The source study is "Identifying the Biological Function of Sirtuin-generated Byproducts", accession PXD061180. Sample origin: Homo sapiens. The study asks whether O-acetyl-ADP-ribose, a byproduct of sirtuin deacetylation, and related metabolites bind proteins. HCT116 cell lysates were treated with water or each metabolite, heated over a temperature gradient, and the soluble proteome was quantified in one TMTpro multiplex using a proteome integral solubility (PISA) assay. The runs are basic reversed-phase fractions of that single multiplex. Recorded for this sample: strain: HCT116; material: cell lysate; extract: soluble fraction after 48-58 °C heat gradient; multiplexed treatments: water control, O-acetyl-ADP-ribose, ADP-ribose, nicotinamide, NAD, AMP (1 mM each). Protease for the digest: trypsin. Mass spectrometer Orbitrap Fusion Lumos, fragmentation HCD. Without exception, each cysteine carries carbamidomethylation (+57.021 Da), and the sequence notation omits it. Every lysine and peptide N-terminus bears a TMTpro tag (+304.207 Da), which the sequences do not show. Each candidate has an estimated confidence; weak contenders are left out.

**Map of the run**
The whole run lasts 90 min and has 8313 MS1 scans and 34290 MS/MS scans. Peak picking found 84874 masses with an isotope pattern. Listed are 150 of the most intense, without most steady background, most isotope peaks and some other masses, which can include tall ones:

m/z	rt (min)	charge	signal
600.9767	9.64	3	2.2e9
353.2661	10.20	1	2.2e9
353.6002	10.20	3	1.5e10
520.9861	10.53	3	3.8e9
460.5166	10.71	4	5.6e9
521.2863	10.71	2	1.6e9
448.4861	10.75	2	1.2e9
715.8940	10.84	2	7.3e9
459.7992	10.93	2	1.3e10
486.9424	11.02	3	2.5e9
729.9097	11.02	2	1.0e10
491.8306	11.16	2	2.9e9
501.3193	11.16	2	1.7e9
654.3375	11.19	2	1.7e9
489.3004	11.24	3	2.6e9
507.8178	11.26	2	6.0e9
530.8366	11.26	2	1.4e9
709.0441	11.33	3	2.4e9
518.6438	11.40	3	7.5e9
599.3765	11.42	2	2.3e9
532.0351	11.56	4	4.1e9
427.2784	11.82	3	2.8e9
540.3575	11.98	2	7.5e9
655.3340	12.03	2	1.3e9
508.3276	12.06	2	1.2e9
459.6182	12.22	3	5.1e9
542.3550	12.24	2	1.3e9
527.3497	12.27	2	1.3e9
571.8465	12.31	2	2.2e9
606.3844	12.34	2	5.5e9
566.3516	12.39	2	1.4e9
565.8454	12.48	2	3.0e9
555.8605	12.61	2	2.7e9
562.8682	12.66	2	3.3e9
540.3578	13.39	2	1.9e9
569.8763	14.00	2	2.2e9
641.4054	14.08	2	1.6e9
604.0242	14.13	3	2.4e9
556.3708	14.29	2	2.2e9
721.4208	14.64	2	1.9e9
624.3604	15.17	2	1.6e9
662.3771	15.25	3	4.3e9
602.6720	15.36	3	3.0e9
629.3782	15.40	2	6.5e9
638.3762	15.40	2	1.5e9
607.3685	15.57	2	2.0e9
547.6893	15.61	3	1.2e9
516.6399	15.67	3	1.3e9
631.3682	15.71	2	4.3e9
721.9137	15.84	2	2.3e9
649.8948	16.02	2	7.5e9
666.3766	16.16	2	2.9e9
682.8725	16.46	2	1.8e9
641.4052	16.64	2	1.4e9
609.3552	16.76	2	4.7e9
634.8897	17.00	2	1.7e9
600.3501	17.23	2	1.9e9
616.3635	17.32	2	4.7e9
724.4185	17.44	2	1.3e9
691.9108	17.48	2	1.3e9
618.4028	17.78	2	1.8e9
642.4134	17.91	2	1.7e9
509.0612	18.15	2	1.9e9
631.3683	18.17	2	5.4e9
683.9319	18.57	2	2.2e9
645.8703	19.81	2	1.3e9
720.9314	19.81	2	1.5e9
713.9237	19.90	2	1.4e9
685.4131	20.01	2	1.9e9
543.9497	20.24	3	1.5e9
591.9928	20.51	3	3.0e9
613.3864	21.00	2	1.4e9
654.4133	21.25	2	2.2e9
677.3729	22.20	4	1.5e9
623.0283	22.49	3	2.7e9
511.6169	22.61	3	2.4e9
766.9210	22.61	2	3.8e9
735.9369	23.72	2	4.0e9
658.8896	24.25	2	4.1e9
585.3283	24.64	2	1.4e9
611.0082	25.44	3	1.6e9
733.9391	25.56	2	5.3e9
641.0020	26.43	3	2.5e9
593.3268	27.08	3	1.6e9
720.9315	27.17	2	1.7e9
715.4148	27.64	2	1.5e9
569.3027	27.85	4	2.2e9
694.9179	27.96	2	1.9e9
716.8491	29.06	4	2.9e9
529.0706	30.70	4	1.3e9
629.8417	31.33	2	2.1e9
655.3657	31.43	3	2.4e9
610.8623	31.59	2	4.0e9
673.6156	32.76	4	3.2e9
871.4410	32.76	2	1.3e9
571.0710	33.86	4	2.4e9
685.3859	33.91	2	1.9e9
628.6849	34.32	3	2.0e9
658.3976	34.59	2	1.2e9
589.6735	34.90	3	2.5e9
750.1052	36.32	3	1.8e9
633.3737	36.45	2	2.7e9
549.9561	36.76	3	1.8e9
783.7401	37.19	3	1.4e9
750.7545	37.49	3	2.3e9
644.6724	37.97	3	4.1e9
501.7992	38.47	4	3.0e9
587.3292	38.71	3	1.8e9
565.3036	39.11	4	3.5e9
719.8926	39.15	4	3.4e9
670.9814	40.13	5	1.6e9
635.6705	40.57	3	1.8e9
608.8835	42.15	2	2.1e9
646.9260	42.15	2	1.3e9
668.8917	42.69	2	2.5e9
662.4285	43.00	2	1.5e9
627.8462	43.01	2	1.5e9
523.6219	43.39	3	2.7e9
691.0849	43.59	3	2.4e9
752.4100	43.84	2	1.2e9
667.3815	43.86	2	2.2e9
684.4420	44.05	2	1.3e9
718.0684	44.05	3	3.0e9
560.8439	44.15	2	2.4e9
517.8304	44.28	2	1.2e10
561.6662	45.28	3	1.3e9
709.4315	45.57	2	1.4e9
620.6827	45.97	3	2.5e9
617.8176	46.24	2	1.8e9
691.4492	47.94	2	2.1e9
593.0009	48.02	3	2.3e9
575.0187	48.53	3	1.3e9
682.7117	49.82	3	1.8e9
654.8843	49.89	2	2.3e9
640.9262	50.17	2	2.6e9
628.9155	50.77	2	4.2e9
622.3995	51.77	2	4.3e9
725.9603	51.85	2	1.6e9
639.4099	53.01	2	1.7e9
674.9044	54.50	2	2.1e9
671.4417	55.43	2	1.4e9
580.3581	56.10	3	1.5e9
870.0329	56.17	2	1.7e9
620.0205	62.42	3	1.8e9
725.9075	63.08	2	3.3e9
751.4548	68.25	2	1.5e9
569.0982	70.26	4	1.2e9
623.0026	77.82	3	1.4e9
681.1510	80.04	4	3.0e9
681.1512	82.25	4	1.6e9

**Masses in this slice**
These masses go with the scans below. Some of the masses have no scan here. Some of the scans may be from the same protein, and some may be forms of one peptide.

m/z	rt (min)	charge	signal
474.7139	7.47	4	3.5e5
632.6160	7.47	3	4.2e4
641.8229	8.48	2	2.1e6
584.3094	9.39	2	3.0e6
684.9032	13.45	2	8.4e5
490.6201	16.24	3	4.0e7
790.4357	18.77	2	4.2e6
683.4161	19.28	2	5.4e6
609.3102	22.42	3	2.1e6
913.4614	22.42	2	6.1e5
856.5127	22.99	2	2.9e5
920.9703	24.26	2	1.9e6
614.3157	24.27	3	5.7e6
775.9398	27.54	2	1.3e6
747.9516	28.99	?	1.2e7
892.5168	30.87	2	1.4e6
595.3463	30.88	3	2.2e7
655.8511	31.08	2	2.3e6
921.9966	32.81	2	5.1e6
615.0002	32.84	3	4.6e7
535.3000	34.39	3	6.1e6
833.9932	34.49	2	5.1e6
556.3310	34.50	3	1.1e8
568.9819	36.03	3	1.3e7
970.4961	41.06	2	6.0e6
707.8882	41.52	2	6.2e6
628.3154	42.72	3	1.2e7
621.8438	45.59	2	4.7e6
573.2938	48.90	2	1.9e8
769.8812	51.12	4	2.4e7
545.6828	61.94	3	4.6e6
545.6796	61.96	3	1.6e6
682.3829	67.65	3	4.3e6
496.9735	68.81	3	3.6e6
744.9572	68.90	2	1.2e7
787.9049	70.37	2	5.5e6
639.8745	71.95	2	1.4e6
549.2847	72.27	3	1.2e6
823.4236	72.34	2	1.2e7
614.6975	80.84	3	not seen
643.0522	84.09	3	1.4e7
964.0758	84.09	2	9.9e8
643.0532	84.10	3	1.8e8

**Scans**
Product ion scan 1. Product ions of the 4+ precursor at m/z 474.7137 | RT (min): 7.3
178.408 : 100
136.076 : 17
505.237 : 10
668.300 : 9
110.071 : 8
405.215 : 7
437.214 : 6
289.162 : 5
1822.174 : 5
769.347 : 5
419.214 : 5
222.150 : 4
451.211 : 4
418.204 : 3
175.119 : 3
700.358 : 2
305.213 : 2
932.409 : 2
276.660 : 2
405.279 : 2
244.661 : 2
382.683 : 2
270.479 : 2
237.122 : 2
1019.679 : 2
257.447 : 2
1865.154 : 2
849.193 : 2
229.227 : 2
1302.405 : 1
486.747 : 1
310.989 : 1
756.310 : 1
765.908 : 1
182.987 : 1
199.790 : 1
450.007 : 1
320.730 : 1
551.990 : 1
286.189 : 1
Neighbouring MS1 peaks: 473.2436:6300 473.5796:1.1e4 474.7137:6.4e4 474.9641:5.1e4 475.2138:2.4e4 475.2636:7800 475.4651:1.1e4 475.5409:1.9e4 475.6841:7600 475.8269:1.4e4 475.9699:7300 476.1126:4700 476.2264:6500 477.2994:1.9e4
Possible sequences:
#1 M(+15.99)M(+15.99)NGGHYTYSENR, firm, 99%
Source protein: Parkinson disease protein 7 (PARK7, Q99497)
Assigned peaks: 110.071 is immonium H; 136.076 is immonium Y; 175.119 is y1; 289.162 is y2; 305.213 is intact tag; 418.204 is y3; 505.237 is y4; 668.300 is y5; 769.347 is y6; 932.409 is y7

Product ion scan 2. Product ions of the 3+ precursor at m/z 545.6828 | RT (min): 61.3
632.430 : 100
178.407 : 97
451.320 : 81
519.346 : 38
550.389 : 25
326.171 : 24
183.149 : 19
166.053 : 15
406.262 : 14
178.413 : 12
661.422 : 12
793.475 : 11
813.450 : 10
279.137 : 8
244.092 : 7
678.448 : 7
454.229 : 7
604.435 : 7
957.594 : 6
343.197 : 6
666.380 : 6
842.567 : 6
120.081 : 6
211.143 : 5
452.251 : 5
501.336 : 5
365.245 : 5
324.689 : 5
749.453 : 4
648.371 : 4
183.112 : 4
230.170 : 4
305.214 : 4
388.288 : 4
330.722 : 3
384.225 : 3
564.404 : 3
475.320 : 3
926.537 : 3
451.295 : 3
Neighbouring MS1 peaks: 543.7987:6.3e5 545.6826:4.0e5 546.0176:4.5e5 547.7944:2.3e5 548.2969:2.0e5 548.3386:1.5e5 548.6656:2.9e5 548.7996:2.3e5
Possible sequences:
#1 TILPIDQVK, firm, 99%
Source protein: Protein sprouty homolog 4 (SPRY4, Q9C004)
Assigned peaks: 183.149 is int. LP-CO; 211.143 is int. LP; 244.092 is int. DQ; 305.214 is intact tag; 326.171 is int. PID; 406.262 is b1; 451.320 is y1; 454.229 is int. PIDQ; 501.336 is b2-H2O; 519.346 is b2; 550.389 is y2; 604.435 is a3; 632.430 is b3; 661.422 is y3-NH3; 678.448 is y3; 793.475 is y4; 842.567 is b5; 957.594 is b6

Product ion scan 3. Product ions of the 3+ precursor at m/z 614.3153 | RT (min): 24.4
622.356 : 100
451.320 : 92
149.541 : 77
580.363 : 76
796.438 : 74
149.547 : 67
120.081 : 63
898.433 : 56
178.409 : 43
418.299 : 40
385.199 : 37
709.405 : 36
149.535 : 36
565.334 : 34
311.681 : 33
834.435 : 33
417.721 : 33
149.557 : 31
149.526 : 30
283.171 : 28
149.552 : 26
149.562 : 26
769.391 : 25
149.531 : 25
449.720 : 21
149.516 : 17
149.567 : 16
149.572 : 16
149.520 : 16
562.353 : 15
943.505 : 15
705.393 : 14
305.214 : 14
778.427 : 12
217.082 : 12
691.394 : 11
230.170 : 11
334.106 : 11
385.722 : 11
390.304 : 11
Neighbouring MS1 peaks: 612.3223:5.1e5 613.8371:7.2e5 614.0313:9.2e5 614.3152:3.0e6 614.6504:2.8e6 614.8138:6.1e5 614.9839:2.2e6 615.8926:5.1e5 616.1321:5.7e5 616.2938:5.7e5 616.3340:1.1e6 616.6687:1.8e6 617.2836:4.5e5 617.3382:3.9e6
Possible sequences:
#1 IM(+15.99)GM(+15.99)EFSEEK, firm, 99%
Source protein: Mitogen-activated protein kinase 13 (MAPK13, O15264)
Assigned peaks: 120.081 is immonium F; 217.082 is int. SE; 305.214 is intact tag; 334.106 is int. GM(+15.99)E; 390.304 is a1; 418.299 is b1; 451.320 is y1; 562.353 is y2-H2O; 565.334 is b2; 580.363 is y2; 622.356 is b3; 691.394 is y3-H2O; 705.393 is b4-CH4SO; 709.405 is y3; 769.391 is b4; 778.427 is y4-H2O; 796.438 is y4; 834.435 is b5-CH4SO; 898.433 is b5; 943.505 is y5

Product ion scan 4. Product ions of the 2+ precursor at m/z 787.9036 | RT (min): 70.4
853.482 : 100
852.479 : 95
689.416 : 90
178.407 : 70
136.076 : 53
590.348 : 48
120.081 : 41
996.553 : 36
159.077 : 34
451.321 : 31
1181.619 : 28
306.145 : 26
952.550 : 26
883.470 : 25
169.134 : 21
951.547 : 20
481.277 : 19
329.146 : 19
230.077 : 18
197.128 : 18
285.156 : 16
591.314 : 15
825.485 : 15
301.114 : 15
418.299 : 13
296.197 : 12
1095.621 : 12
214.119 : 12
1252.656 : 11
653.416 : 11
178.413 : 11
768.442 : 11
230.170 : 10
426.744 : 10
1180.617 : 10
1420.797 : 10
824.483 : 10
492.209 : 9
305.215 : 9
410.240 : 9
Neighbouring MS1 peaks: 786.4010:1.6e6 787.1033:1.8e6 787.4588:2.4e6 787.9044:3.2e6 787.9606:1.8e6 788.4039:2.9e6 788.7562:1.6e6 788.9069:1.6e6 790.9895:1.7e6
Possible sequences:
#1 LGDVYVNDAFGT, firm, 99%
Source protein: Phosphoglycerate kinase 1 (PGK1, P00558) (or a close relative)
Assigned peaks: 120.081 is immonium F; 136.076 is immonium Y; 159.077 is y2-H2O; 214.119 is int. VN; 230.077 is int. ND; 301.114 is int. NDA; 305.215 is intact tag; 306.145 is y3-H2O; 329.146 is int. VND; 418.299 is b1; 492.209 is y5-H2O; 590.348 is b3; 689.416 is b4; 824.483 is a5; 852.479 is b5; 853.482 is b5 isotope; 951.547 is b6; 1180.617 is b8

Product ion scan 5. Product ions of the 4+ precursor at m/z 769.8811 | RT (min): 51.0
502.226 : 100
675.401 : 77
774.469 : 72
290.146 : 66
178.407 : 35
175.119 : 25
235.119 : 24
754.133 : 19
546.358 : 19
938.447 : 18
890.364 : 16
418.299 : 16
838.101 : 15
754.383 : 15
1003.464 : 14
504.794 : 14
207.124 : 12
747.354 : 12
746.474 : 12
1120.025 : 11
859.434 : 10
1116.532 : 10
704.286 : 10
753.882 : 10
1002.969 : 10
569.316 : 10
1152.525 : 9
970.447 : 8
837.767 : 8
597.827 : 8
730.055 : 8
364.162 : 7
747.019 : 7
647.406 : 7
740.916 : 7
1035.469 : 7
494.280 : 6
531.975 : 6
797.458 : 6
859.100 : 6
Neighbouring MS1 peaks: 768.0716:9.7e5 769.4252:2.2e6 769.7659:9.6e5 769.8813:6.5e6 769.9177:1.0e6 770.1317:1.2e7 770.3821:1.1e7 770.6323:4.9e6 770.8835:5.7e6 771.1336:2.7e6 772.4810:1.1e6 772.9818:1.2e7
Possible sequences: unknown

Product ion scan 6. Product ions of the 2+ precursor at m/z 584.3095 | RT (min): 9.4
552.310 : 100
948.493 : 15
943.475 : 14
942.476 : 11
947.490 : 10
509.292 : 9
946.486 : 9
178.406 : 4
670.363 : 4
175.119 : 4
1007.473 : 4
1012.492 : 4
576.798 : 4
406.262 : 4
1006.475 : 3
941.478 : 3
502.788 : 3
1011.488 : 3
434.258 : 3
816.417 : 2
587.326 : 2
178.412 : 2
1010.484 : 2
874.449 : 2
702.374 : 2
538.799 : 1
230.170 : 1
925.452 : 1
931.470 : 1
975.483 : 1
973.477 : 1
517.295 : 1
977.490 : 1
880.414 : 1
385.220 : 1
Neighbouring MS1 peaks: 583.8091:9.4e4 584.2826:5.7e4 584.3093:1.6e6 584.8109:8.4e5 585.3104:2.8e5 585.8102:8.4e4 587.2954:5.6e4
Possible sequences:
#1 EM(+15.99)GQNLR, good, 90%
Source protein: Isoform 2 of Microtubule-associated tumor suppressor 1 (MTUS1, Q9ULD2-2) (or a close relative)
Assigned peaks: 175.119 is y1; 385.220 is y3-NH3; 406.262 is a1; 434.258 is b1; 517.295 is b2-CH4SO; 552.310 is precursor-CH4SO(2+); 587.326 is y5; 670.363 is y6-CH4SO; 702.374 is b4-CH4SO; 816.417 is b5-CH4SO; 880.414 is b5; 975.483 is b6-H2O

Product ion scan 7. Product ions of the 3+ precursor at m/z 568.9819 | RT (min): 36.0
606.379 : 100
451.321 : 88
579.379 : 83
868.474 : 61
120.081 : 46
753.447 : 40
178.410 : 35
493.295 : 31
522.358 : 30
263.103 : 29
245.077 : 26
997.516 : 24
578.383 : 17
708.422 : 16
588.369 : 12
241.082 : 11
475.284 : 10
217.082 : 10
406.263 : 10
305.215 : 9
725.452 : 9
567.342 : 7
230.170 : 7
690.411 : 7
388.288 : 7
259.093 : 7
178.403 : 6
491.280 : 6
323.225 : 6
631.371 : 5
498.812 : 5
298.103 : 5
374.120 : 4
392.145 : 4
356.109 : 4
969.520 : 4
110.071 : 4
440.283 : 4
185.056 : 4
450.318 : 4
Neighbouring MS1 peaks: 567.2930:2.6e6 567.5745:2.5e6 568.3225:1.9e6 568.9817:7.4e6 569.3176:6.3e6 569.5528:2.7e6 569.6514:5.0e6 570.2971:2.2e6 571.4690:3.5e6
Possible sequences:
#1 TSLFDEEGAK, firm, 99%
Source protein: Phosphoglycerate kinase 1 (PGK1, P00558)
Assigned peaks: 120.081 is immonium F; 217.082 is int. DE-CO; 241.082 is int. EE-H2O; 245.077 is int. DE; 259.093 is int. EE; 263.103 is int. FD; 305.215 is intact tag; 356.109 is int. DEE-H2O; 374.120 is int. DEE; 392.145 is int. FDE; 406.263 is b1; 451.321 is y1; 475.284 is b2-H2O; 493.295 is b2; 522.358 is y2; 578.383 is a3; 579.379 is y3; 588.369 is b3-H2O; 606.379 is b3; 690.411 is y4-H2O; 708.422 is y4; 725.452 is a4; 753.447 is b4; 868.474 is b5; 969.520 is a6; 997.516 is b6

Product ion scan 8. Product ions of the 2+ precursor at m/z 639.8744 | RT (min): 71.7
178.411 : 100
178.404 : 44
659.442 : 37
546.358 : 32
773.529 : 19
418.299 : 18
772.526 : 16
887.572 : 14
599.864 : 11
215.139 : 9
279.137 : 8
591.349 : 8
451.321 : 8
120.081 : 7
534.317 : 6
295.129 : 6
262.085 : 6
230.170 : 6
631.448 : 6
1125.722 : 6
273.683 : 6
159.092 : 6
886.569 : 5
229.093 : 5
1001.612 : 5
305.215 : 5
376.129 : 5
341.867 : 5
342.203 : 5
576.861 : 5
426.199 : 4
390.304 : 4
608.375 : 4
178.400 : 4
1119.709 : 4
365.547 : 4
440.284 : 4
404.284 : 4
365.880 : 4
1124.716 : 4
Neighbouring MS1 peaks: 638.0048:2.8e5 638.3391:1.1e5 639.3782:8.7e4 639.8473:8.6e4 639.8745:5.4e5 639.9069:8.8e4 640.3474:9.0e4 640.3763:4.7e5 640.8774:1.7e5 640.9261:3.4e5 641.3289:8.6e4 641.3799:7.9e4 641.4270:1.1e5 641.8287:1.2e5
Possible sequences:
#1 IQLINNM(+15.99)L, firm, 99%
Source protein: Phosphoglycerate kinase 1 (PGK1, P00558)
Assigned peaks: 215.139 is y2-CH4SO; 279.137 is y2; 305.215 is intact tag; 376.129 is int. NNM(+15.99); 390.304 is a1; 418.299 is b1; 546.358 is b2; 631.448 is a3; 659.442 is b3; 772.526 is b4; 886.569 is b5

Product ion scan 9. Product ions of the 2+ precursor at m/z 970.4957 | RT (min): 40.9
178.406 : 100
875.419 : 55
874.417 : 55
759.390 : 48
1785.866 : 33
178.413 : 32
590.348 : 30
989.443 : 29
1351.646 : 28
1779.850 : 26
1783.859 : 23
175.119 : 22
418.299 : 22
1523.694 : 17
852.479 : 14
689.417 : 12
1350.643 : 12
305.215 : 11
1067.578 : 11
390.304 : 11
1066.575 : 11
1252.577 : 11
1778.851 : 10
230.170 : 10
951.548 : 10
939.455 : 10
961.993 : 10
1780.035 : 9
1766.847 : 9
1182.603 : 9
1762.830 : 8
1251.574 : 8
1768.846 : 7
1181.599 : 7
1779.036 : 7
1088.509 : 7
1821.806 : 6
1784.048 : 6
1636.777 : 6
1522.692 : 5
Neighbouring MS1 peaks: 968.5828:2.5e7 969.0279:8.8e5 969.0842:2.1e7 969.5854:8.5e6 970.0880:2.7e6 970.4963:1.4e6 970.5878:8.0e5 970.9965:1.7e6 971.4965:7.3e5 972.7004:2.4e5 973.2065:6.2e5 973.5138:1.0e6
Compared with scan 4, the neutral mass is about 365.18 Da heavier. Shared peaks include that scan's b1, b3, b4, b5 and b6.
Possible sequences:
#1 LGDVYVN(+0.98)DAFGTAHR, firm, 99%
Source protein: Phosphoglycerate kinase 1 (PGK1, P00558) (or a close relative)
Assigned peaks: 175.119 is y1; 305.215 is intact tag; 390.304 is a1; 418.299 is b1; 590.348 is b3; 689.417 is b4; 759.390 is y7; 852.479 is b5; 874.417 is y8; 875.419 is y8 isotope; 951.548 is b6; 989.443 is y9; 1066.575 is b7; 1067.578 is b7 isotope; 1088.509 is y10; 1181.599 is b8; 1182.603 is b8 isotope; 1251.574 is y11; 1252.577 is y11 isotope; 1350.643 is y12; 1522.692 is y14

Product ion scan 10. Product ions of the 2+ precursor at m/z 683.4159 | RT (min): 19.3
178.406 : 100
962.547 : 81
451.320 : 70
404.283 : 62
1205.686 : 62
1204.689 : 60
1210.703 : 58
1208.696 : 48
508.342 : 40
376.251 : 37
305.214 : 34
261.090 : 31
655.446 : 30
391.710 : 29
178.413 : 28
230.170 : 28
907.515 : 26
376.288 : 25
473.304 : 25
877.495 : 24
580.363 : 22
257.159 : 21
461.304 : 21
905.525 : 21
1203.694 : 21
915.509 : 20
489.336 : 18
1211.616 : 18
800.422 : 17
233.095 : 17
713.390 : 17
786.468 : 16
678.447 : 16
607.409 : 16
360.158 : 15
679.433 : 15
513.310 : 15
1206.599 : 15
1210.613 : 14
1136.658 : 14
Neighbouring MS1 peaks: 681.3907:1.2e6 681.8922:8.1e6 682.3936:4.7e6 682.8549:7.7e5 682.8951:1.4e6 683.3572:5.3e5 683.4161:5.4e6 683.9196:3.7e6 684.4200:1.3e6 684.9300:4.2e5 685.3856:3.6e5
Possible sequences:
#1 VGPEVEK, firm, 98%
Source protein: Phosphoglycerate kinase 1 (PGK1, P00558)
Assigned peaks: 305.214 is intact tag; 376.288 is a1; 404.283 is b1; 451.320 is y1; 461.304 is b2; 580.363 is y2; 679.433 is y3; 786.468 is b5; 905.525 is y5; 915.509 is b6; 962.547 is y6

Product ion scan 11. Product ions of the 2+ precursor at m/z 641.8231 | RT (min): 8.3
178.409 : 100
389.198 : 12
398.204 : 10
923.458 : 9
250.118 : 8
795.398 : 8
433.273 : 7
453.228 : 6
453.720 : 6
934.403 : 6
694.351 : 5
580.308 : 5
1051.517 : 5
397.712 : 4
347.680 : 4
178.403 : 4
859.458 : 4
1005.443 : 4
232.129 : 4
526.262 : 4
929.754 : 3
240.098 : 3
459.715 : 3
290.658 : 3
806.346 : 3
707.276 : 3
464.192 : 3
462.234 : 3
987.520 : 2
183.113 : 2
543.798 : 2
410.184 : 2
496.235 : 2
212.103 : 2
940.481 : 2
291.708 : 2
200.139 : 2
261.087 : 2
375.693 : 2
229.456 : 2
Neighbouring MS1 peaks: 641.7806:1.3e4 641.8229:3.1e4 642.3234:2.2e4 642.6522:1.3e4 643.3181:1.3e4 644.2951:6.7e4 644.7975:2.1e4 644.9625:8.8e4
Possible sequences:
#1 QM(+15.99)NTQQVN, firm, 99%
Source protein: Caprin-1 (CAPRIN1, Q14444)
Assigned peaks: 232.129 is y2; 433.273 is b1; 580.308 is b2; 694.351 is b3; 795.398 is b4; 859.458 is b5-CH4SO; 923.458 is b5; 987.520 is b6-CH4SO; 1051.517 is b6

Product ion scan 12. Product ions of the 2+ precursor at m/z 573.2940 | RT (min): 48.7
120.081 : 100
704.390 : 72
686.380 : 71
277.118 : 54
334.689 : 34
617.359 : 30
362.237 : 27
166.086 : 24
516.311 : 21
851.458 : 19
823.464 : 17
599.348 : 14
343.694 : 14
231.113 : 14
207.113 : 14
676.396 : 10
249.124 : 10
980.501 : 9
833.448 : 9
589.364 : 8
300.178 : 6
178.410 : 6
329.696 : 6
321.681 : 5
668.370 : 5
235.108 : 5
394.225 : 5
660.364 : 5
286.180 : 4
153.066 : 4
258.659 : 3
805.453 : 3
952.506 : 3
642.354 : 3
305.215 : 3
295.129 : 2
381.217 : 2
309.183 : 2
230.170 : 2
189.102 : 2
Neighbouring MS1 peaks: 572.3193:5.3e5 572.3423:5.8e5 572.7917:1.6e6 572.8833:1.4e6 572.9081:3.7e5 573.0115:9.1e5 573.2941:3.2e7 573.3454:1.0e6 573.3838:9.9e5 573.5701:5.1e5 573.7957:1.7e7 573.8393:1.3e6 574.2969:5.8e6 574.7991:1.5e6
Possible sequences:
#1 GPGTSFEF, firm, 99%
Source protein: Parkinson disease protein 7 (PARK7, Q99497)
Assigned peaks: 120.081 is immonium F; 166.086 is y1; 207.113 is int. SF-CO; 235.108 is int. SF; 277.118 is y2-H2O; 295.129 is y2; 305.215 is intact tag; 362.237 is b1; 516.311 is b3; 589.364 is a4; 599.348 is b4-H2O; 617.359 is b4; 676.396 is a5; 686.380 is b5-H2O; 704.390 is b5; 823.464 is a6; 833.448 is b6-H2O; 851.458 is b6; 952.506 is a7; 980.501 is b7

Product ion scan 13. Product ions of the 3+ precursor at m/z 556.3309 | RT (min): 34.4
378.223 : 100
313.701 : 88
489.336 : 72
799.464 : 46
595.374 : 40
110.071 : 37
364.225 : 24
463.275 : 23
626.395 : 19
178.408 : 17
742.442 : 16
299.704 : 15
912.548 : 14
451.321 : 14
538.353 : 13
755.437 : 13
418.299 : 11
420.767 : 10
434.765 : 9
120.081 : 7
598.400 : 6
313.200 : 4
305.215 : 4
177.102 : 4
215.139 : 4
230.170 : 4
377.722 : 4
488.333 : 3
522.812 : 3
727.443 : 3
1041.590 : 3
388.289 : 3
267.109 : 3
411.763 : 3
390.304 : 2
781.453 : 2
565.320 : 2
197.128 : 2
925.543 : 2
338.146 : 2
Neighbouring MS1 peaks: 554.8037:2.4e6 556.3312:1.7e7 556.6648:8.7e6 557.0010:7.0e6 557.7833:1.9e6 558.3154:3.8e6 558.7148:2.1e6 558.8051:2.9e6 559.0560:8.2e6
Possible sequences:
#1 LAHEIGFGSK, firm, 99%
Source protein: Parkinson disease protein 7 (PARK7, Q99497)
Assigned peaks: 110.071 is immonium H; 120.081 is immonium F; 267.109 is int. HE; 305.215 is intact tag; 313.701 is b3(2+); 338.146 is int. AHE; 378.223 is b4(2+); 390.304 is a1; 418.299 is b1; 434.765 is b5(2+); 451.321 is y1; 463.275 is b6(2+); 489.336 is b2; 538.353 is y2; 565.320 is b8(2+); 595.374 is y3; 598.400 is a3; 626.395 is b3; 727.443 is a4; 742.442 is y4; 755.437 is b4; 781.453 is y5-H2O; 799.464 is y5; 912.548 is y6; 925.543 is b6; 1041.590 is y7

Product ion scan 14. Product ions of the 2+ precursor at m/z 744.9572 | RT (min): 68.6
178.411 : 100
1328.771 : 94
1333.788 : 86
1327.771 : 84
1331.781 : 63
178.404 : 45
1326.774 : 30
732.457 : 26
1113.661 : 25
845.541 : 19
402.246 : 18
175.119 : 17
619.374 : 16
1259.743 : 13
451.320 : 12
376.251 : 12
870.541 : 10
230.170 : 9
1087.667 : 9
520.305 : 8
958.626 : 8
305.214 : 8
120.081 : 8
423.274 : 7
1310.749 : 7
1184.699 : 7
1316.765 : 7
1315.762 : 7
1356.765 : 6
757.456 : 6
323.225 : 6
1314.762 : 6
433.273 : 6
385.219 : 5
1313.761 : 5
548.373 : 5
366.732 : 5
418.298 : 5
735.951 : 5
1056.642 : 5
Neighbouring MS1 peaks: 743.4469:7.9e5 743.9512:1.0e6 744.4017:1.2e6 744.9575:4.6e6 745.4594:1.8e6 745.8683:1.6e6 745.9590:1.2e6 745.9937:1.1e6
Possible sequences:
#1 AGSVILLENLR, firm, 99%
Source protein: Phosphoglycerate kinase 1 (PGK1, P00558)
Assigned peaks: 175.119 is y1; 305.214 is intact tag; 376.251 is b1; 385.219 is y3-NH3; 402.246 is y3; 433.273 is b2; 520.305 is b3; 619.374 is b4; 732.457 is b5; 735.951 is precursor-H2O(2+); 757.456 is y6; 845.541 is b6; 870.541 is y7; 958.626 is b7; 1056.642 is y9; 1087.667 is b8; 1113.661 is y10

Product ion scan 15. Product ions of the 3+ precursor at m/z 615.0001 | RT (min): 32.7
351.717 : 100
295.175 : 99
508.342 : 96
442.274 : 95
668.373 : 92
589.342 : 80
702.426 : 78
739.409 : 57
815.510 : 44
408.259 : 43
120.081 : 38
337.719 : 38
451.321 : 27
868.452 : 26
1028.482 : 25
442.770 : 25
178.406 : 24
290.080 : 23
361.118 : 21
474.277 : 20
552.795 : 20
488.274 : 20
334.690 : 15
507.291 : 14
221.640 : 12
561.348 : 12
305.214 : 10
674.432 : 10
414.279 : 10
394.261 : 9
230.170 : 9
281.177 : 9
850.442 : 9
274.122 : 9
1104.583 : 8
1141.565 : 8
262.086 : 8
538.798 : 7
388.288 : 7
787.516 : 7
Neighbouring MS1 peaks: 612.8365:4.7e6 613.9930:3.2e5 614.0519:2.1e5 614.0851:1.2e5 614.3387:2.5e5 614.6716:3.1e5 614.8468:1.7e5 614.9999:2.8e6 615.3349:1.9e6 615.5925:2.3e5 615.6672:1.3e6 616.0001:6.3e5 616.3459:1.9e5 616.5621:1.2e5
Possible sequences:
#1 HFLLCEACGK, firm, 99%
Source protein: Protein sprouty homolog 4 (SPRY4, Q9C004)
Assigned peaks: 120.081 is immonium F; 221.640 is b1(2+); 262.086 is int. CE-CO; 274.122 is int. LC; 290.080 is int. CE; 295.175 is b2(2+); 305.214 is intact tag; 334.690 is y3(2+); 351.717 is b3(2+); 361.118 is int. CEA; 408.259 is b4(2+); 414.279 is a1; 442.274 is b1; 451.321 is y1; 488.274 is b5(2+); 508.342 is y2; 552.795 is b6(2+); 561.348 is a2; 589.342 is b2; 668.373 is y3; 674.432 is a3; 702.426 is b3; 739.409 is y4; 787.516 is a4; 815.510 is b4; 850.442 is y5-H2O; 868.452 is y5; 1028.482 is y6; 1104.583 is b6; 1141.565 is y7

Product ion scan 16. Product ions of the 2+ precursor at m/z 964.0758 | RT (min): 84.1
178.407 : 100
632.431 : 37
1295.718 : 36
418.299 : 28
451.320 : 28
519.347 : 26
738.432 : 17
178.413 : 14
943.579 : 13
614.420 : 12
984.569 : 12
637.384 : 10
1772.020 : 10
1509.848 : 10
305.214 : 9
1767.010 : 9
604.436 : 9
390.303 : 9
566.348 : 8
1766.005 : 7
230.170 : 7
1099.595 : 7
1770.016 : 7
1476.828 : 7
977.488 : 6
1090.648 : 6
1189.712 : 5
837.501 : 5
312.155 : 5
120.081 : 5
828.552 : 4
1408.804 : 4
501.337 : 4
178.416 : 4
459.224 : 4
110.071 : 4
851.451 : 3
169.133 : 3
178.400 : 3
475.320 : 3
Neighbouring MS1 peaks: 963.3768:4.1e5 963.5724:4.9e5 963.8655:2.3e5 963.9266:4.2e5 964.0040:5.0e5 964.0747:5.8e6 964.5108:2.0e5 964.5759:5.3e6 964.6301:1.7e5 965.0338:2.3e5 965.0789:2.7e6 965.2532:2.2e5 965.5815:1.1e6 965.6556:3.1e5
Possible sequences:
#1 ITLPVDFVTADK, firm, 99%
Source protein: Phosphoglycerate kinase 1 (PGK1, P00558)
Assigned peaks: 120.081 is immonium F; 305.214 is intact tag; 312.155 is int. PVD; 390.303 is a1; 418.299 is b1; 451.320 is y1; 459.224 is int. PVDF; 501.337 is b2-H2O; 519.347 is b2; 566.348 is y2; 604.436 is a3; 614.420 is b3-H2O; 632.431 is b3; 637.384 is y3; 738.432 is y4; 828.552 is b5; 837.501 is y5; 943.579 is b6; 984.569 is y6; 1090.648 is b7; 1099.595 is y7; 1189.712 is b8; 1295.718 is y9; 1408.804 is y10; 1476.828 is b11; 1509.848 is y11

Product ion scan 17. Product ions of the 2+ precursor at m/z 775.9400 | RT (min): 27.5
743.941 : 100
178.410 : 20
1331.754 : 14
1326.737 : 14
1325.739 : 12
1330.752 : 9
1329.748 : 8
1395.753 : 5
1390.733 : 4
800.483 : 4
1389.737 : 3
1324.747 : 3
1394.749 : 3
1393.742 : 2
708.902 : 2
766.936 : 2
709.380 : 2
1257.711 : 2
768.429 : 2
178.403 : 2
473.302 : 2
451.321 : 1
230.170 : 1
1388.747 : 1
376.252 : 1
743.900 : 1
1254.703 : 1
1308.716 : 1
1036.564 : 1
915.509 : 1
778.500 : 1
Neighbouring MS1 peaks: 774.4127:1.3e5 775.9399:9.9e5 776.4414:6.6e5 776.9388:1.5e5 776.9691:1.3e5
Possible sequences:
#1 ALM(+15.99)DEVVK with a sodium ion in place of a proton (+21.982 Da); the site is not settled, tentative, 40%
Source protein: Phosphoglycerate kinase 1 (PGK1, P00558), if the peptide is right
Assigned peaks: 376.252 is b1; 451.321 is y1; 709.380 is b4-CH4SO; 743.941 is precursor-CH4SO(2+); 766.936 is precursor-H2O(2+); 778.500 is y4; 915.509 is y5; 1036.564 is b7-CH4SO

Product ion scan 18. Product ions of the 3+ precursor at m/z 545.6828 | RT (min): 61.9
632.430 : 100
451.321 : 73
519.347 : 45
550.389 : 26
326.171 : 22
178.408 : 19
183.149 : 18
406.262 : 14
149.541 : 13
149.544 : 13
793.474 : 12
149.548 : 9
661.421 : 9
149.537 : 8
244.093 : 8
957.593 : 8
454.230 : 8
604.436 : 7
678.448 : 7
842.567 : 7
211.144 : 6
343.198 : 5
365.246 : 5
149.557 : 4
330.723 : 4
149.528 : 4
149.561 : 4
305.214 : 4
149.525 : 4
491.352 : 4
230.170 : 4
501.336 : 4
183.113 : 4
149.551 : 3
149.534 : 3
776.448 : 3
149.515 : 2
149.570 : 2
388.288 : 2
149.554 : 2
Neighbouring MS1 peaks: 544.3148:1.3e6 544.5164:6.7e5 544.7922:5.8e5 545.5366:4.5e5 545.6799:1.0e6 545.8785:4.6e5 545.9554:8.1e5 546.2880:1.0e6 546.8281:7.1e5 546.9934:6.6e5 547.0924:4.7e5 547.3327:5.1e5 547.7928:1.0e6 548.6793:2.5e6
Same precursor as scan 2. Recurring here: scan 2's b2, b3, b5, b6, y1, y2, y3 and y4.
Possible sequences:
#1 TILPIDQVK, firm, 99%
Source protein: Protein sprouty homolog 4 (SPRY4, Q9C004)
Assigned peaks: 183.149 is int. LP-CO; 211.144 is int. LP; 244.093 is int. DQ; 305.214 is intact tag; 326.171 is int. PID; 406.262 is b1; 451.321 is y1; 454.230 is int. PIDQ; 491.352 is a2; 501.336 is b2-H2O; 519.347 is b2; 550.389 is y2; 604.436 is a3; 632.430 is b3; 661.421 is y3-NH3; 678.448 is y3; 776.448 is y4-NH3; 793.474 is y4; 842.567 is b5; 957.593 is b6

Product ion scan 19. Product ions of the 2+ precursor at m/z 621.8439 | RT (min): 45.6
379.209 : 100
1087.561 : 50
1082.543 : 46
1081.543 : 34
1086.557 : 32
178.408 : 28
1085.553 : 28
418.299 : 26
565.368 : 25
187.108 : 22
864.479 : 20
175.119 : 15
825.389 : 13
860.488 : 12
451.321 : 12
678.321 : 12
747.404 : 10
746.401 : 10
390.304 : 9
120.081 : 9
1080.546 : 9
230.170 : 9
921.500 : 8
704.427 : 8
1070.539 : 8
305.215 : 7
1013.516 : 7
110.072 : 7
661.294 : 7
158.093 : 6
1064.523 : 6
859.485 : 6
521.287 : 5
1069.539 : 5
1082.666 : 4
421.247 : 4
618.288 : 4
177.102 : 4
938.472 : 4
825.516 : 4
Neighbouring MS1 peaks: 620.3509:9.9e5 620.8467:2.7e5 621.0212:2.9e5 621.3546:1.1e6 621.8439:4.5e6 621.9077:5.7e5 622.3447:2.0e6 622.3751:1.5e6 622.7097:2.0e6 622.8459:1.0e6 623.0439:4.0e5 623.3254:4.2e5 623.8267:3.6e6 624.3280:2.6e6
Possible sequences:
#1 LFPSDGFR, firm, 98%
Source protein: ETS-related transcription factor Elf-3 (ELF3, P78545)
Assigned peaks: 120.081 is immonium F; 158.093 is y1-NH3; 175.119 is y1; 305.215 is intact tag; 379.209 is y3; 390.304 is a1; 418.299 is b1; 565.368 is b2; 661.294 is y6-NH3; 678.321 is y6; 825.389 is y7; 864.479 is b5; 921.500 is b6

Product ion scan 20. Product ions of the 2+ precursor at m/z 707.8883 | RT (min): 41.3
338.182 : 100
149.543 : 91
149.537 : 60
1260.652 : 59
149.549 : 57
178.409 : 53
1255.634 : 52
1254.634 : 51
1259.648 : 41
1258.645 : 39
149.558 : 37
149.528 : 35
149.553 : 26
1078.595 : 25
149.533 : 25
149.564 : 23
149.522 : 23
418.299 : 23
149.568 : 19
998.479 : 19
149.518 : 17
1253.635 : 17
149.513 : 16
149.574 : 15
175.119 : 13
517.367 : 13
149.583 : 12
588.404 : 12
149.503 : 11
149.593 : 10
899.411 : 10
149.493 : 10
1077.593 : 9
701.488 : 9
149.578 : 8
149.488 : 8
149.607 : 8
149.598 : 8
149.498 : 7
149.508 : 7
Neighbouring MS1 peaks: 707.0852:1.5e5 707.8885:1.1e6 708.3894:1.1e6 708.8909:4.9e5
Possible sequences:
#1 LVALTCDYR, firm, 99%
Source protein: Enoyl-CoA delta isomerase 1, mitochondrial (ECI1, P42126)
Assigned peaks: 175.119 is y1; 338.182 is y2; 418.299 is b1; 517.367 is b2; 588.404 is b3; 701.488 is b4; 1077.593 is b7

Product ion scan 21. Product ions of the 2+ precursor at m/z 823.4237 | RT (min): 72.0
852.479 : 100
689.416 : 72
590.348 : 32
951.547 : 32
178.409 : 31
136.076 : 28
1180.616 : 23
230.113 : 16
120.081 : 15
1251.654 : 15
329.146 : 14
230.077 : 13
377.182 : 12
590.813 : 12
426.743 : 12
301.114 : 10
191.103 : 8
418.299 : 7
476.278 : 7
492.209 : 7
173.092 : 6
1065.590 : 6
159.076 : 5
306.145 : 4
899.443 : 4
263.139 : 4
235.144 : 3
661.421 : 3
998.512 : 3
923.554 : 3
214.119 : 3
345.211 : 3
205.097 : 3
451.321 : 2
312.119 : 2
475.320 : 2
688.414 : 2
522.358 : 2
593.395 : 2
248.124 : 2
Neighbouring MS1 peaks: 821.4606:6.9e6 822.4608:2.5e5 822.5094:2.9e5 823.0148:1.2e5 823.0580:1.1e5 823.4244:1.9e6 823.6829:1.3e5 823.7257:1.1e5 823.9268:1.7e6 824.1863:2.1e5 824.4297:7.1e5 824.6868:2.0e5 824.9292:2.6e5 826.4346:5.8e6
Relative to scan 4, this peptide measures about 71.04 Da heavier. Shared peaks include scan 4's b1, b3, b4, b5, b6 and b8.
Possible sequences:
#1 LGDVYVNDAFGTA, firm, 99%
Source protein: Phosphoglycerate kinase 1 (PGK1, P00558) (or a close relative)
Assigned peaks: 120.081 is immonium F; 136.076 is immonium Y; 159.076 is int. GT; 173.092 is y2-H2O; 191.103 is y2; 205.097 is int. FG; 214.119 is int. VN; 230.077 is int. ND; 230.113 is y3-H2O; 235.144 is int. VY-CO; 248.124 is y3; 263.139 is int. VY; 301.114 is int. NDA; 306.145 is int. FGT; 329.146 is int. VND; 377.182 is y4-H2O; 418.299 is b1; 475.320 is b2; 492.209 is int. YVND; 590.348 is b3; 661.421 is a4; 689.416 is b4; 852.479 is b5; 923.554 is a6; 951.547 is b6; 1065.590 is b7; 1180.616 is b8; 1251.654 is b9

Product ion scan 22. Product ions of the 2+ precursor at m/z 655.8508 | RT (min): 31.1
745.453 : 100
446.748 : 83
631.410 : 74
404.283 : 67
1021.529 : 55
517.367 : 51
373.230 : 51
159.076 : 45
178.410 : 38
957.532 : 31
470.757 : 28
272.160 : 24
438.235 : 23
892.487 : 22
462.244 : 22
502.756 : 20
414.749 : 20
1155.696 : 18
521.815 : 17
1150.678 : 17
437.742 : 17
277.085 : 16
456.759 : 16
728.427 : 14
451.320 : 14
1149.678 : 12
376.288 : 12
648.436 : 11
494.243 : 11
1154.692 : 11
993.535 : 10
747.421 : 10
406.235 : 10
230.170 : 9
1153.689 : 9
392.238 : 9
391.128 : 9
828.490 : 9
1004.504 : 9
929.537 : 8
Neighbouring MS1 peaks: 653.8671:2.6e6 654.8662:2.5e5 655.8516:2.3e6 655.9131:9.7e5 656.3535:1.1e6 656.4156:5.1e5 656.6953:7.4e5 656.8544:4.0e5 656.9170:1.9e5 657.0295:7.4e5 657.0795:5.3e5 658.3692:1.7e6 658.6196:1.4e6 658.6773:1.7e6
Possible sequences:
#1 VLNNM(+15.99)EIGT, firm, 99%
Source protein: Phosphoglycerate kinase 1 (PGK1, P00558)
Assigned peaks: 159.076 is y2-H2O; 272.160 is y3-H2O; 277.085 is int. M(+15.99)E; 376.288 is a1; 391.128 is int. NM(+15.99)E; 404.283 is b1; 517.367 is b2; 631.410 is b3; 728.427 is b4-NH3; 745.453 is b4; 828.490 is b5-CH4SO; 892.487 is b5; 957.532 is b6-CH4SO; 993.535 is a6; 1004.504 is b6-NH3; 1021.529 is b6

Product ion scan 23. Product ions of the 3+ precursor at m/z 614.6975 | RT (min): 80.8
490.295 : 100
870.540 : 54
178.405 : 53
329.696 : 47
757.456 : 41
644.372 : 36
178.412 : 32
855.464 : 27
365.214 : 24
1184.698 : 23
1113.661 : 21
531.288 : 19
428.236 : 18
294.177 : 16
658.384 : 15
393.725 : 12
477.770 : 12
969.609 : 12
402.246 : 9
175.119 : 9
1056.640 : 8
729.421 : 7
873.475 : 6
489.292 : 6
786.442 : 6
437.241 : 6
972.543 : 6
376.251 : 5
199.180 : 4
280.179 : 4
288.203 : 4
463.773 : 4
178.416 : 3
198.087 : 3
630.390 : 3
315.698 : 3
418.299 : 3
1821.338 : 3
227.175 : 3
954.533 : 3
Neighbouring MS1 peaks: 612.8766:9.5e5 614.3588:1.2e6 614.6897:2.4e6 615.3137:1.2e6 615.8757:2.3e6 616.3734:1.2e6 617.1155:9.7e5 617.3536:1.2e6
Compared with scan 14, the neutral mass is about 353.17 Da heavier. Shared peaks include that scan's b1, y1, y3, y6, y7, y9 and y10. Moved by the same mass: that scan's b2 to 786.442 (b6 here), b3 to 873.475 (b7 here), b4 to 972.543 (b8 here).
Possible sequences:
#1 ANPAAGSVILLENLR, firm, 99%
Source protein: Phosphoglycerate kinase 1 (PGK1, P00558)
Assigned peaks: 175.119 is y1; 199.180 is int. IL-CO; 227.175 is int. IL; 288.203 is y2; 376.251 is b1; 402.246 is y3; 490.295 is b2; 531.288 is y4; 630.390 is a4; 644.372 is y5; 658.384 is b4; 729.421 is b5; 757.456 is y6; 786.442 is b6; 855.464 is b7-H2O; 870.540 is y7; 873.475 is b7; 954.533 is b8-H2O; 969.609 is y8; 972.543 is b8; 1056.640 is y9; 1113.661 is y10; 1184.698 is y11

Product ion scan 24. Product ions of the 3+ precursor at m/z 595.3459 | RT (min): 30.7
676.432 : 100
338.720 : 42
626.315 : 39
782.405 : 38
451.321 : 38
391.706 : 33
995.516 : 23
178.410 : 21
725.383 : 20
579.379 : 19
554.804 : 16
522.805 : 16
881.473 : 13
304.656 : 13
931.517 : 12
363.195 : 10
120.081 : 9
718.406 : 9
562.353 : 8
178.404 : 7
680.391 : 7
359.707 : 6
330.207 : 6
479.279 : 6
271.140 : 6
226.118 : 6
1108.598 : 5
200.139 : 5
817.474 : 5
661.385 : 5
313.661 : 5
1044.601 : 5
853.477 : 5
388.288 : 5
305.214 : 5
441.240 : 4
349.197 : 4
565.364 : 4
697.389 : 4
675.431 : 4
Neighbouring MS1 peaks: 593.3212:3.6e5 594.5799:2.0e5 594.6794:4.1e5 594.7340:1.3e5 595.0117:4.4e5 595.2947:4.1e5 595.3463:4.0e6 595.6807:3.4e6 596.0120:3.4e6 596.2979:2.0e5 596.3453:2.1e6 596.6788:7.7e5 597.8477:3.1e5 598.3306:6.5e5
Possible sequences:
#1 SSM(+15.99)VGVNLPQK, firm, 99%
Source protein: Phosphoglycerate kinase 1 (PGK1, P00558)
Assigned peaks: 226.118 is int. PQ; 271.140 is int. GVN; 305.214 is intact tag; 330.207 is y3-NH3(2+); 338.720 is y3(2+); 451.321 is y1; 479.279 is b2; 562.353 is y2-NH3; 579.379 is y2; 626.315 is b3; 661.385 is b4-CH4SO; 676.432 is y3; 697.389 is a4; 718.406 is b5-CH4SO; 725.383 is b4; 782.405 is b5; 817.474 is b6-CH4SO; 853.477 is a6; 881.473 is b6; 931.517 is b7-CH4SO; 995.516 is b7; 1044.601 is b8-CH4SO; 1108.598 is b8

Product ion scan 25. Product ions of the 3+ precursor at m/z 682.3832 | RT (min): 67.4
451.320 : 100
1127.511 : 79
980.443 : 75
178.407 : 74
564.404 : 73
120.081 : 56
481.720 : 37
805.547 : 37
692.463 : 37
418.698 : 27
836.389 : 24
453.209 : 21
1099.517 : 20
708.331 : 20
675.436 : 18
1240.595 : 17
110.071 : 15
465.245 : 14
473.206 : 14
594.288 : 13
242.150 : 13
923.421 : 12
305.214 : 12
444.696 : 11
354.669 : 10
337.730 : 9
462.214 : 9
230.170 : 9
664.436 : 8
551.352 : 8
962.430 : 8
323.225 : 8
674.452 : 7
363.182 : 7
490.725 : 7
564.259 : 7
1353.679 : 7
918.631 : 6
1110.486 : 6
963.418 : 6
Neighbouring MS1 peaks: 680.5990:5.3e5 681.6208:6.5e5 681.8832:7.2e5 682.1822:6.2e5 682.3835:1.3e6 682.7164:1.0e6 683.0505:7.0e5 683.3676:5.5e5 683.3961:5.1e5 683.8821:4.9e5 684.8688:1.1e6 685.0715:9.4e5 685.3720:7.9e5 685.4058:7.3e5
Possible sequences:
#1 CENQSGFILQLK, firm, 99%
Source protein: Isoform 2 of Microtubule-associated tumor suppressor 1 (MTUS1, Q9ULD2-2) (or a close relative)
Assigned peaks: 120.081 is immonium F; 242.150 is int. LQ; 305.214 is intact tag; 451.320 is y1; 465.245 is b1; 564.404 is y2; 594.288 is b2; 674.452 is y3-H2O; 675.436 is y3-NH3; 692.463 is y3; 708.331 is b3; 805.547 is y4; 836.389 is b4; 918.631 is y5; 923.421 is b5; 962.430 is b6-H2O; 963.418 is b6-NH3; 980.443 is b6; 1099.517 is a7; 1110.486 is b7-NH3; 1127.511 is b7; 1240.595 is b8; 1353.679 is b9

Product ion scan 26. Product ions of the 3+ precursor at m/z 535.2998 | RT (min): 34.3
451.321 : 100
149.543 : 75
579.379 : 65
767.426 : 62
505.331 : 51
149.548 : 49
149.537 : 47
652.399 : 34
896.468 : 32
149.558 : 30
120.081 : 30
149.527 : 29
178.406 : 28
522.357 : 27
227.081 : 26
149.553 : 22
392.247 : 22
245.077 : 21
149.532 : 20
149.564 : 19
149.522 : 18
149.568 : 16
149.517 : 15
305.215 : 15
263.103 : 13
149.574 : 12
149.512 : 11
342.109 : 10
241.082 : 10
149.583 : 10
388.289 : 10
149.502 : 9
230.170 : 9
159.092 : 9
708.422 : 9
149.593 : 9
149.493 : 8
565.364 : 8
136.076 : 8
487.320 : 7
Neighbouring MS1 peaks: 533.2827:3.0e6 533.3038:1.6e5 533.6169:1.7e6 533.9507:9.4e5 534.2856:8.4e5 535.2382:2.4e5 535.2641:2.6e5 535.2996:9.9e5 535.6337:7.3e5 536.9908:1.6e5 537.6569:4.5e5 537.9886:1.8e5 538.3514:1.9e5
Compared with scan 7, the neutral mass is about 101.05 Da lighter. The peaks in common include scan 7's y1, y2, y3 and y4. Shifted by that mass: that scan's b2 to 392.247 (b1 here), b3 to 505.331 (b2 here), b4 to 652.399 (b3 here), b5 to 767.426 (b4 here), b6 to 896.468 (b5 here).
Possible sequences:
#1 SLFDEEGAK, firm, 99%
Source protein: Phosphoglycerate kinase 1 (PGK1, P00558) (or a close relative)
Assigned peaks: 120.081 is immonium F; 245.077 is int. DE; 263.103 is int. FD; 305.215 is intact tag; 392.247 is b1; 451.321 is y1; 487.320 is b2-H2O; 505.331 is b2; 522.357 is y2; 579.379 is y3; 652.399 is b3; 708.422 is y4; 767.426 is b4; 896.468 is b5

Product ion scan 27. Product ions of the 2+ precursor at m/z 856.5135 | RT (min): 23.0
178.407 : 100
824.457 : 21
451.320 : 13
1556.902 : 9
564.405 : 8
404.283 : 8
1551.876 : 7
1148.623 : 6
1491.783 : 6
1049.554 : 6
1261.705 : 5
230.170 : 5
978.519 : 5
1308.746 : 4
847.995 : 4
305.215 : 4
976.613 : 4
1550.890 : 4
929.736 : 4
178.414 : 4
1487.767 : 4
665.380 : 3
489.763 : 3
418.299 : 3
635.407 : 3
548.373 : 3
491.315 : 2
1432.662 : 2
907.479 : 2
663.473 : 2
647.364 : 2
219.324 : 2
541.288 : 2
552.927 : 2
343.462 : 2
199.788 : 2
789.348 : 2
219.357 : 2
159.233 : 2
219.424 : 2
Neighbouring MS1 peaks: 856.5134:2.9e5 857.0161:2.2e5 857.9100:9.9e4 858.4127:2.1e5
Possible sequences:
#1 VSSSAGNAAVIK, firm, 99%
Source protein: Isoform 2 of Microtubule-associated tumor suppressor 1 (MTUS1, Q9ULD2-2)
Assigned peaks: 305.215 is intact tag; 404.283 is b1; 451.320 is y1; 491.315 is b2; 564.405 is y2; 647.364 is b4-H2O; 663.473 is y3; 665.380 is b4; 847.995 is precursor-NH3(2+); 907.479 is b7; 976.613 is y7; 978.519 is b8; 1049.554 is b9; 1148.623 is b10; 1261.705 is b11; 1308.746 is y11

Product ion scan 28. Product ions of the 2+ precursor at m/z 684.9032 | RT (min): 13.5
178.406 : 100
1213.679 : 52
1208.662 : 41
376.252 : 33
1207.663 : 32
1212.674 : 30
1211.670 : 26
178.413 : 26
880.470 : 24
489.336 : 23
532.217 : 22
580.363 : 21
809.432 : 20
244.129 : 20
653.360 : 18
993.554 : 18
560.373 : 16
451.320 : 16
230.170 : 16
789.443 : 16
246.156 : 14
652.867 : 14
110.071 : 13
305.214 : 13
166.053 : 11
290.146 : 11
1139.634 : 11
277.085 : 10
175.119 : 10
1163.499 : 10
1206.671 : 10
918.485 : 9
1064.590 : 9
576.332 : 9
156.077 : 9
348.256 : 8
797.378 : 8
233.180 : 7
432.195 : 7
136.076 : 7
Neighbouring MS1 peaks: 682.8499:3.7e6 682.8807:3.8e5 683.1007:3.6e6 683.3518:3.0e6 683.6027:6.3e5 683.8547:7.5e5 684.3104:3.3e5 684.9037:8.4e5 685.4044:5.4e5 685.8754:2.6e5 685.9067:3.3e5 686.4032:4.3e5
Possible sequences:
#1 AIAGGDEK, firm, 99%
Source protein: Sharpin (SHARPIN, Q9H0F6)
Assigned peaks: 305.214 is intact tag; 348.256 is a1; 376.252 is b1; 451.320 is y1; 489.336 is b2; 560.373 is b3; 580.363 is y2; 789.443 is b6; 809.432 is y5; 880.470 is y6; 918.485 is b7; 993.554 is y7

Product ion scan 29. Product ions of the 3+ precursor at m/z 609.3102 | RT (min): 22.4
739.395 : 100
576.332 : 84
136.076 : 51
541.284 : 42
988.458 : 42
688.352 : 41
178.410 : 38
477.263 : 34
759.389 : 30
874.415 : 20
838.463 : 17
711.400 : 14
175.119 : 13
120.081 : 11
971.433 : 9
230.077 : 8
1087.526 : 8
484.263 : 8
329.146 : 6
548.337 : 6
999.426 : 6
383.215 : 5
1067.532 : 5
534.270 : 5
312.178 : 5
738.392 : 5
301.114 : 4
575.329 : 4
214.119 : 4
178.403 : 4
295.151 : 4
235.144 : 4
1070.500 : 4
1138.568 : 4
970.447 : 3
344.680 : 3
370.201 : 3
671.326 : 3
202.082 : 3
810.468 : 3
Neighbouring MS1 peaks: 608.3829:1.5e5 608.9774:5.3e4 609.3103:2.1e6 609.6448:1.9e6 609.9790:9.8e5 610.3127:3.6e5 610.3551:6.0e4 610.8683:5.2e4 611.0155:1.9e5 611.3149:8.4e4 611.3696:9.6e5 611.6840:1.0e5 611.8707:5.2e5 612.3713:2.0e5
Relative to scan 9, this peptide measures about 114.07 Da lighter. Shared peaks include scan 9's y1, y7 and y8. Shifted by that mass: that scan's b8 to 1067.532 (b7 here).
Possible sequences:
#1 GDVYVNDAFGTAHR, firm, 99%
Source protein: Phosphoglycerate kinase 1 (PGK1, P00558) (or a close relative)
Assigned peaks: 120.081 is immonium F; 136.076 is immonium Y; 175.119 is y1; 202.082 is int. ND-CO; 214.119 is int. VN; 230.077 is int. ND; 295.151 is y2-NH3; 301.114 is int. NDA; 312.178 is y2; 329.146 is int. VND; 344.680 is y6(2+); 383.215 is y3; 477.263 is b2; 484.263 is y4; 541.284 is y5; 548.337 is a3; 576.332 is b3; 671.326 is y6-NH3; 688.352 is y6; 711.400 is a4; 739.395 is b4; 759.389 is y7; 810.468 is a5; 838.463 is b5; 874.415 is y8; 970.447 is y9-H2O; 971.433 is y9-NH3; 988.458 is y9; 1067.532 is b7; 1070.500 is y10-NH3; 1087.526 is y10; 1138.568 is b8

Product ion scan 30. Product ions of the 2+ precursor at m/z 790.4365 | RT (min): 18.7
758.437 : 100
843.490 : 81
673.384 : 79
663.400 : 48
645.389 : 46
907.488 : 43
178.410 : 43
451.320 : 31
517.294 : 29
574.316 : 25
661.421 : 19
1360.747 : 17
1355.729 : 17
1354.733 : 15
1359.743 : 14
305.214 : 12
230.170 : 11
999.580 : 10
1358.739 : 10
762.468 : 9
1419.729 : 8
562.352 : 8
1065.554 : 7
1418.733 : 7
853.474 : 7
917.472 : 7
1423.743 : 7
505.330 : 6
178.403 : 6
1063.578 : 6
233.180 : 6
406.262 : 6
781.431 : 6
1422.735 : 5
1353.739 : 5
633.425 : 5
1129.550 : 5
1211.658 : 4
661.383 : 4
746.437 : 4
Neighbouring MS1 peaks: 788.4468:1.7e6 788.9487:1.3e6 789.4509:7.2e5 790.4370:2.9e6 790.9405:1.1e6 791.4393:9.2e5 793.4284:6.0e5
Possible sequences:
#1 PDGVPM(+15.99)PDK, good, 95%
Source protein: Phosphoglycerate kinase 1 (PGK1, P00558) (or a close relative)
Assigned peaks: 305.214 is intact tag; 451.320 is y1; 517.294 is b2; 574.316 is b3; 645.389 is y3-H2O; 663.400 is y3; 673.384 is b4; 746.437 is y4-CH4SO; 758.437 is precursor-CH4SO(2+); 781.431 is precursor-H2O(2+); 843.490 is y5-CH4SO; 853.474 is b6-CH4SO; 907.488 is y5; 917.472 is b6; 999.580 is y7-CH4SO; 1063.578 is y7; 1065.554 is b8-CH4SO; 1129.550 is b8

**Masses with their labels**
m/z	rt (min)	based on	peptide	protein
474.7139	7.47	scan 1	M(+15.99)M(+15.99)NGGHYTYSENR	PARK7
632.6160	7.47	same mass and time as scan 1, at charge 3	M(+15.99)M(+15.99)NGGHYTYSENR	PARK7
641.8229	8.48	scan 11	QM(+15.99)NTQQVN	CAPRIN1
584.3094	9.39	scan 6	EM(+15.99)GQNLR	MTUS1 (or a close relative)
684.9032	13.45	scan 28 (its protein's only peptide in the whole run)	AIAGGDEK	SHARPIN (rests on one peptide)
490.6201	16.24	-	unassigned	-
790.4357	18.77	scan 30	PDGVPM(+15.99)PDK	PGK1 (or a close relative)
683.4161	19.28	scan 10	VGPEVEK	PGK1
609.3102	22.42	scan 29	GDVYVNDAFGTAHR	PGK1 (or a close relative)
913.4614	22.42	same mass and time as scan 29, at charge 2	GDVYVNDAFGTAHR	PGK1 (or a close relative)
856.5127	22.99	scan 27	VSSSAGNAAVIK	MTUS1
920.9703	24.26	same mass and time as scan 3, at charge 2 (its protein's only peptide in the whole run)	IM(+15.99)GM(+15.99)EFSEEK	MAPK13 (rests on one peptide)
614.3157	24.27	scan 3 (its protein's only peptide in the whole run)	IM(+15.99)GM(+15.99)EFSEEK	MAPK13 (rests on one peptide)
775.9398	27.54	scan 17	ALM(+15.99)DEVVK + a sodium ion in place of a proton (+21.982 Da) (site open) (only a guess)	PGK1, if the peptide is right
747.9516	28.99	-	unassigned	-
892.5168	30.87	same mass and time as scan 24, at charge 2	SSM(+15.99)VGVNLPQK	PGK1
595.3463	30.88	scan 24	SSM(+15.99)VGVNLPQK	PGK1
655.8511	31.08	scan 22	VLNNM(+15.99)EIGT	PGK1
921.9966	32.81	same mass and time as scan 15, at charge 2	HFLLCEACGK	SPRY4
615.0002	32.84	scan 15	HFLLCEACGK	SPRY4
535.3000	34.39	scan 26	SLFDEEGAK	PGK1 (or a close relative)
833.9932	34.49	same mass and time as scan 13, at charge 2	LAHEIGFGSK	PARK7
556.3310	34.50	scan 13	LAHEIGFGSK	PARK7
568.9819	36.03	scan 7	TSLFDEEGAK	PGK1
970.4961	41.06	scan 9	LGDVYVN(+0.98)DAFGTAHR	PGK1 (or a close relative)
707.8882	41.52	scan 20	LVALTCDYR	ECI1
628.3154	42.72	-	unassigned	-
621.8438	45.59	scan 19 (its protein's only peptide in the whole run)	LFPSDGFR	ELF3 (rests on one peptide)
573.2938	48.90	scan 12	GPGTSFEF	PARK7
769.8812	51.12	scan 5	unassigned	-
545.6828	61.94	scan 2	TILPIDQVK	SPRY4
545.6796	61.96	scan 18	TILPIDQVK	SPRY4
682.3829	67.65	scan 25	CENQSGFILQLK	MTUS1 (or a close relative)
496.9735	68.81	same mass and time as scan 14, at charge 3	AGSVILLENLR	PGK1
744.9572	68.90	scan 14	AGSVILLENLR	PGK1
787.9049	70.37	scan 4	LGDVYVNDAFGT	PGK1 (or a close relative)
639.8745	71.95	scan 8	IQLINNM(+15.99)L	PGK1
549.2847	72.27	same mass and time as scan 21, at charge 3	LGDVYVNDAFGTA	PGK1 (or a close relative)
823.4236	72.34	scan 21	LGDVYVNDAFGTA	PGK1 (or a close relative)
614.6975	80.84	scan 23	ANPAAGSVILLENLR	PGK1
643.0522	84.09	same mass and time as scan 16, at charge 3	ITLPVDFVTADK	PGK1
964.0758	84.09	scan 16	ITLPVDFVTADK	PGK1
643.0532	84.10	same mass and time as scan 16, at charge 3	ITLPVDFVTADK	PGK1

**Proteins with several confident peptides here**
- Scans 1, 12 and 13: 3 peptides of Parkinson disease protein 7 (PARK7, Q99497). These scans cover residues 113-122, 133-145 and 157-164 of its 189 residues.
- Scans 2, 15 and 18: 2 peptides of Protein sprouty homolog 4 (SPRY4, Q9C004). These scans cover residues 36-44 and 155-164 of its 299 residues.
- Scans 4, 7, 8, 9, 10, 14, 16, 21, 22, 23, 24, 26, 29 and 30: 14 peptides of Phosphoglycerate kinase 1 (PGK1, P00558). These scans cover residues 67-75, 100-106, 109-123, 157-171, 174-184, 221-228, 247-264 and 280-291 of its 417 residues. 6 of the peptides could also come from a close relative. Scan 17 may belong here too.
- Scans 6, 25 and 27: 3 peptides of Isoform 2 of Microtubule-associated tumor suppressor 1 (MTUS1, Q9ULD2-2). These scans cover residues 332-338, 759-770 and 858-869 of its 1216 residues. 2 of the peptides could also come from a close relative.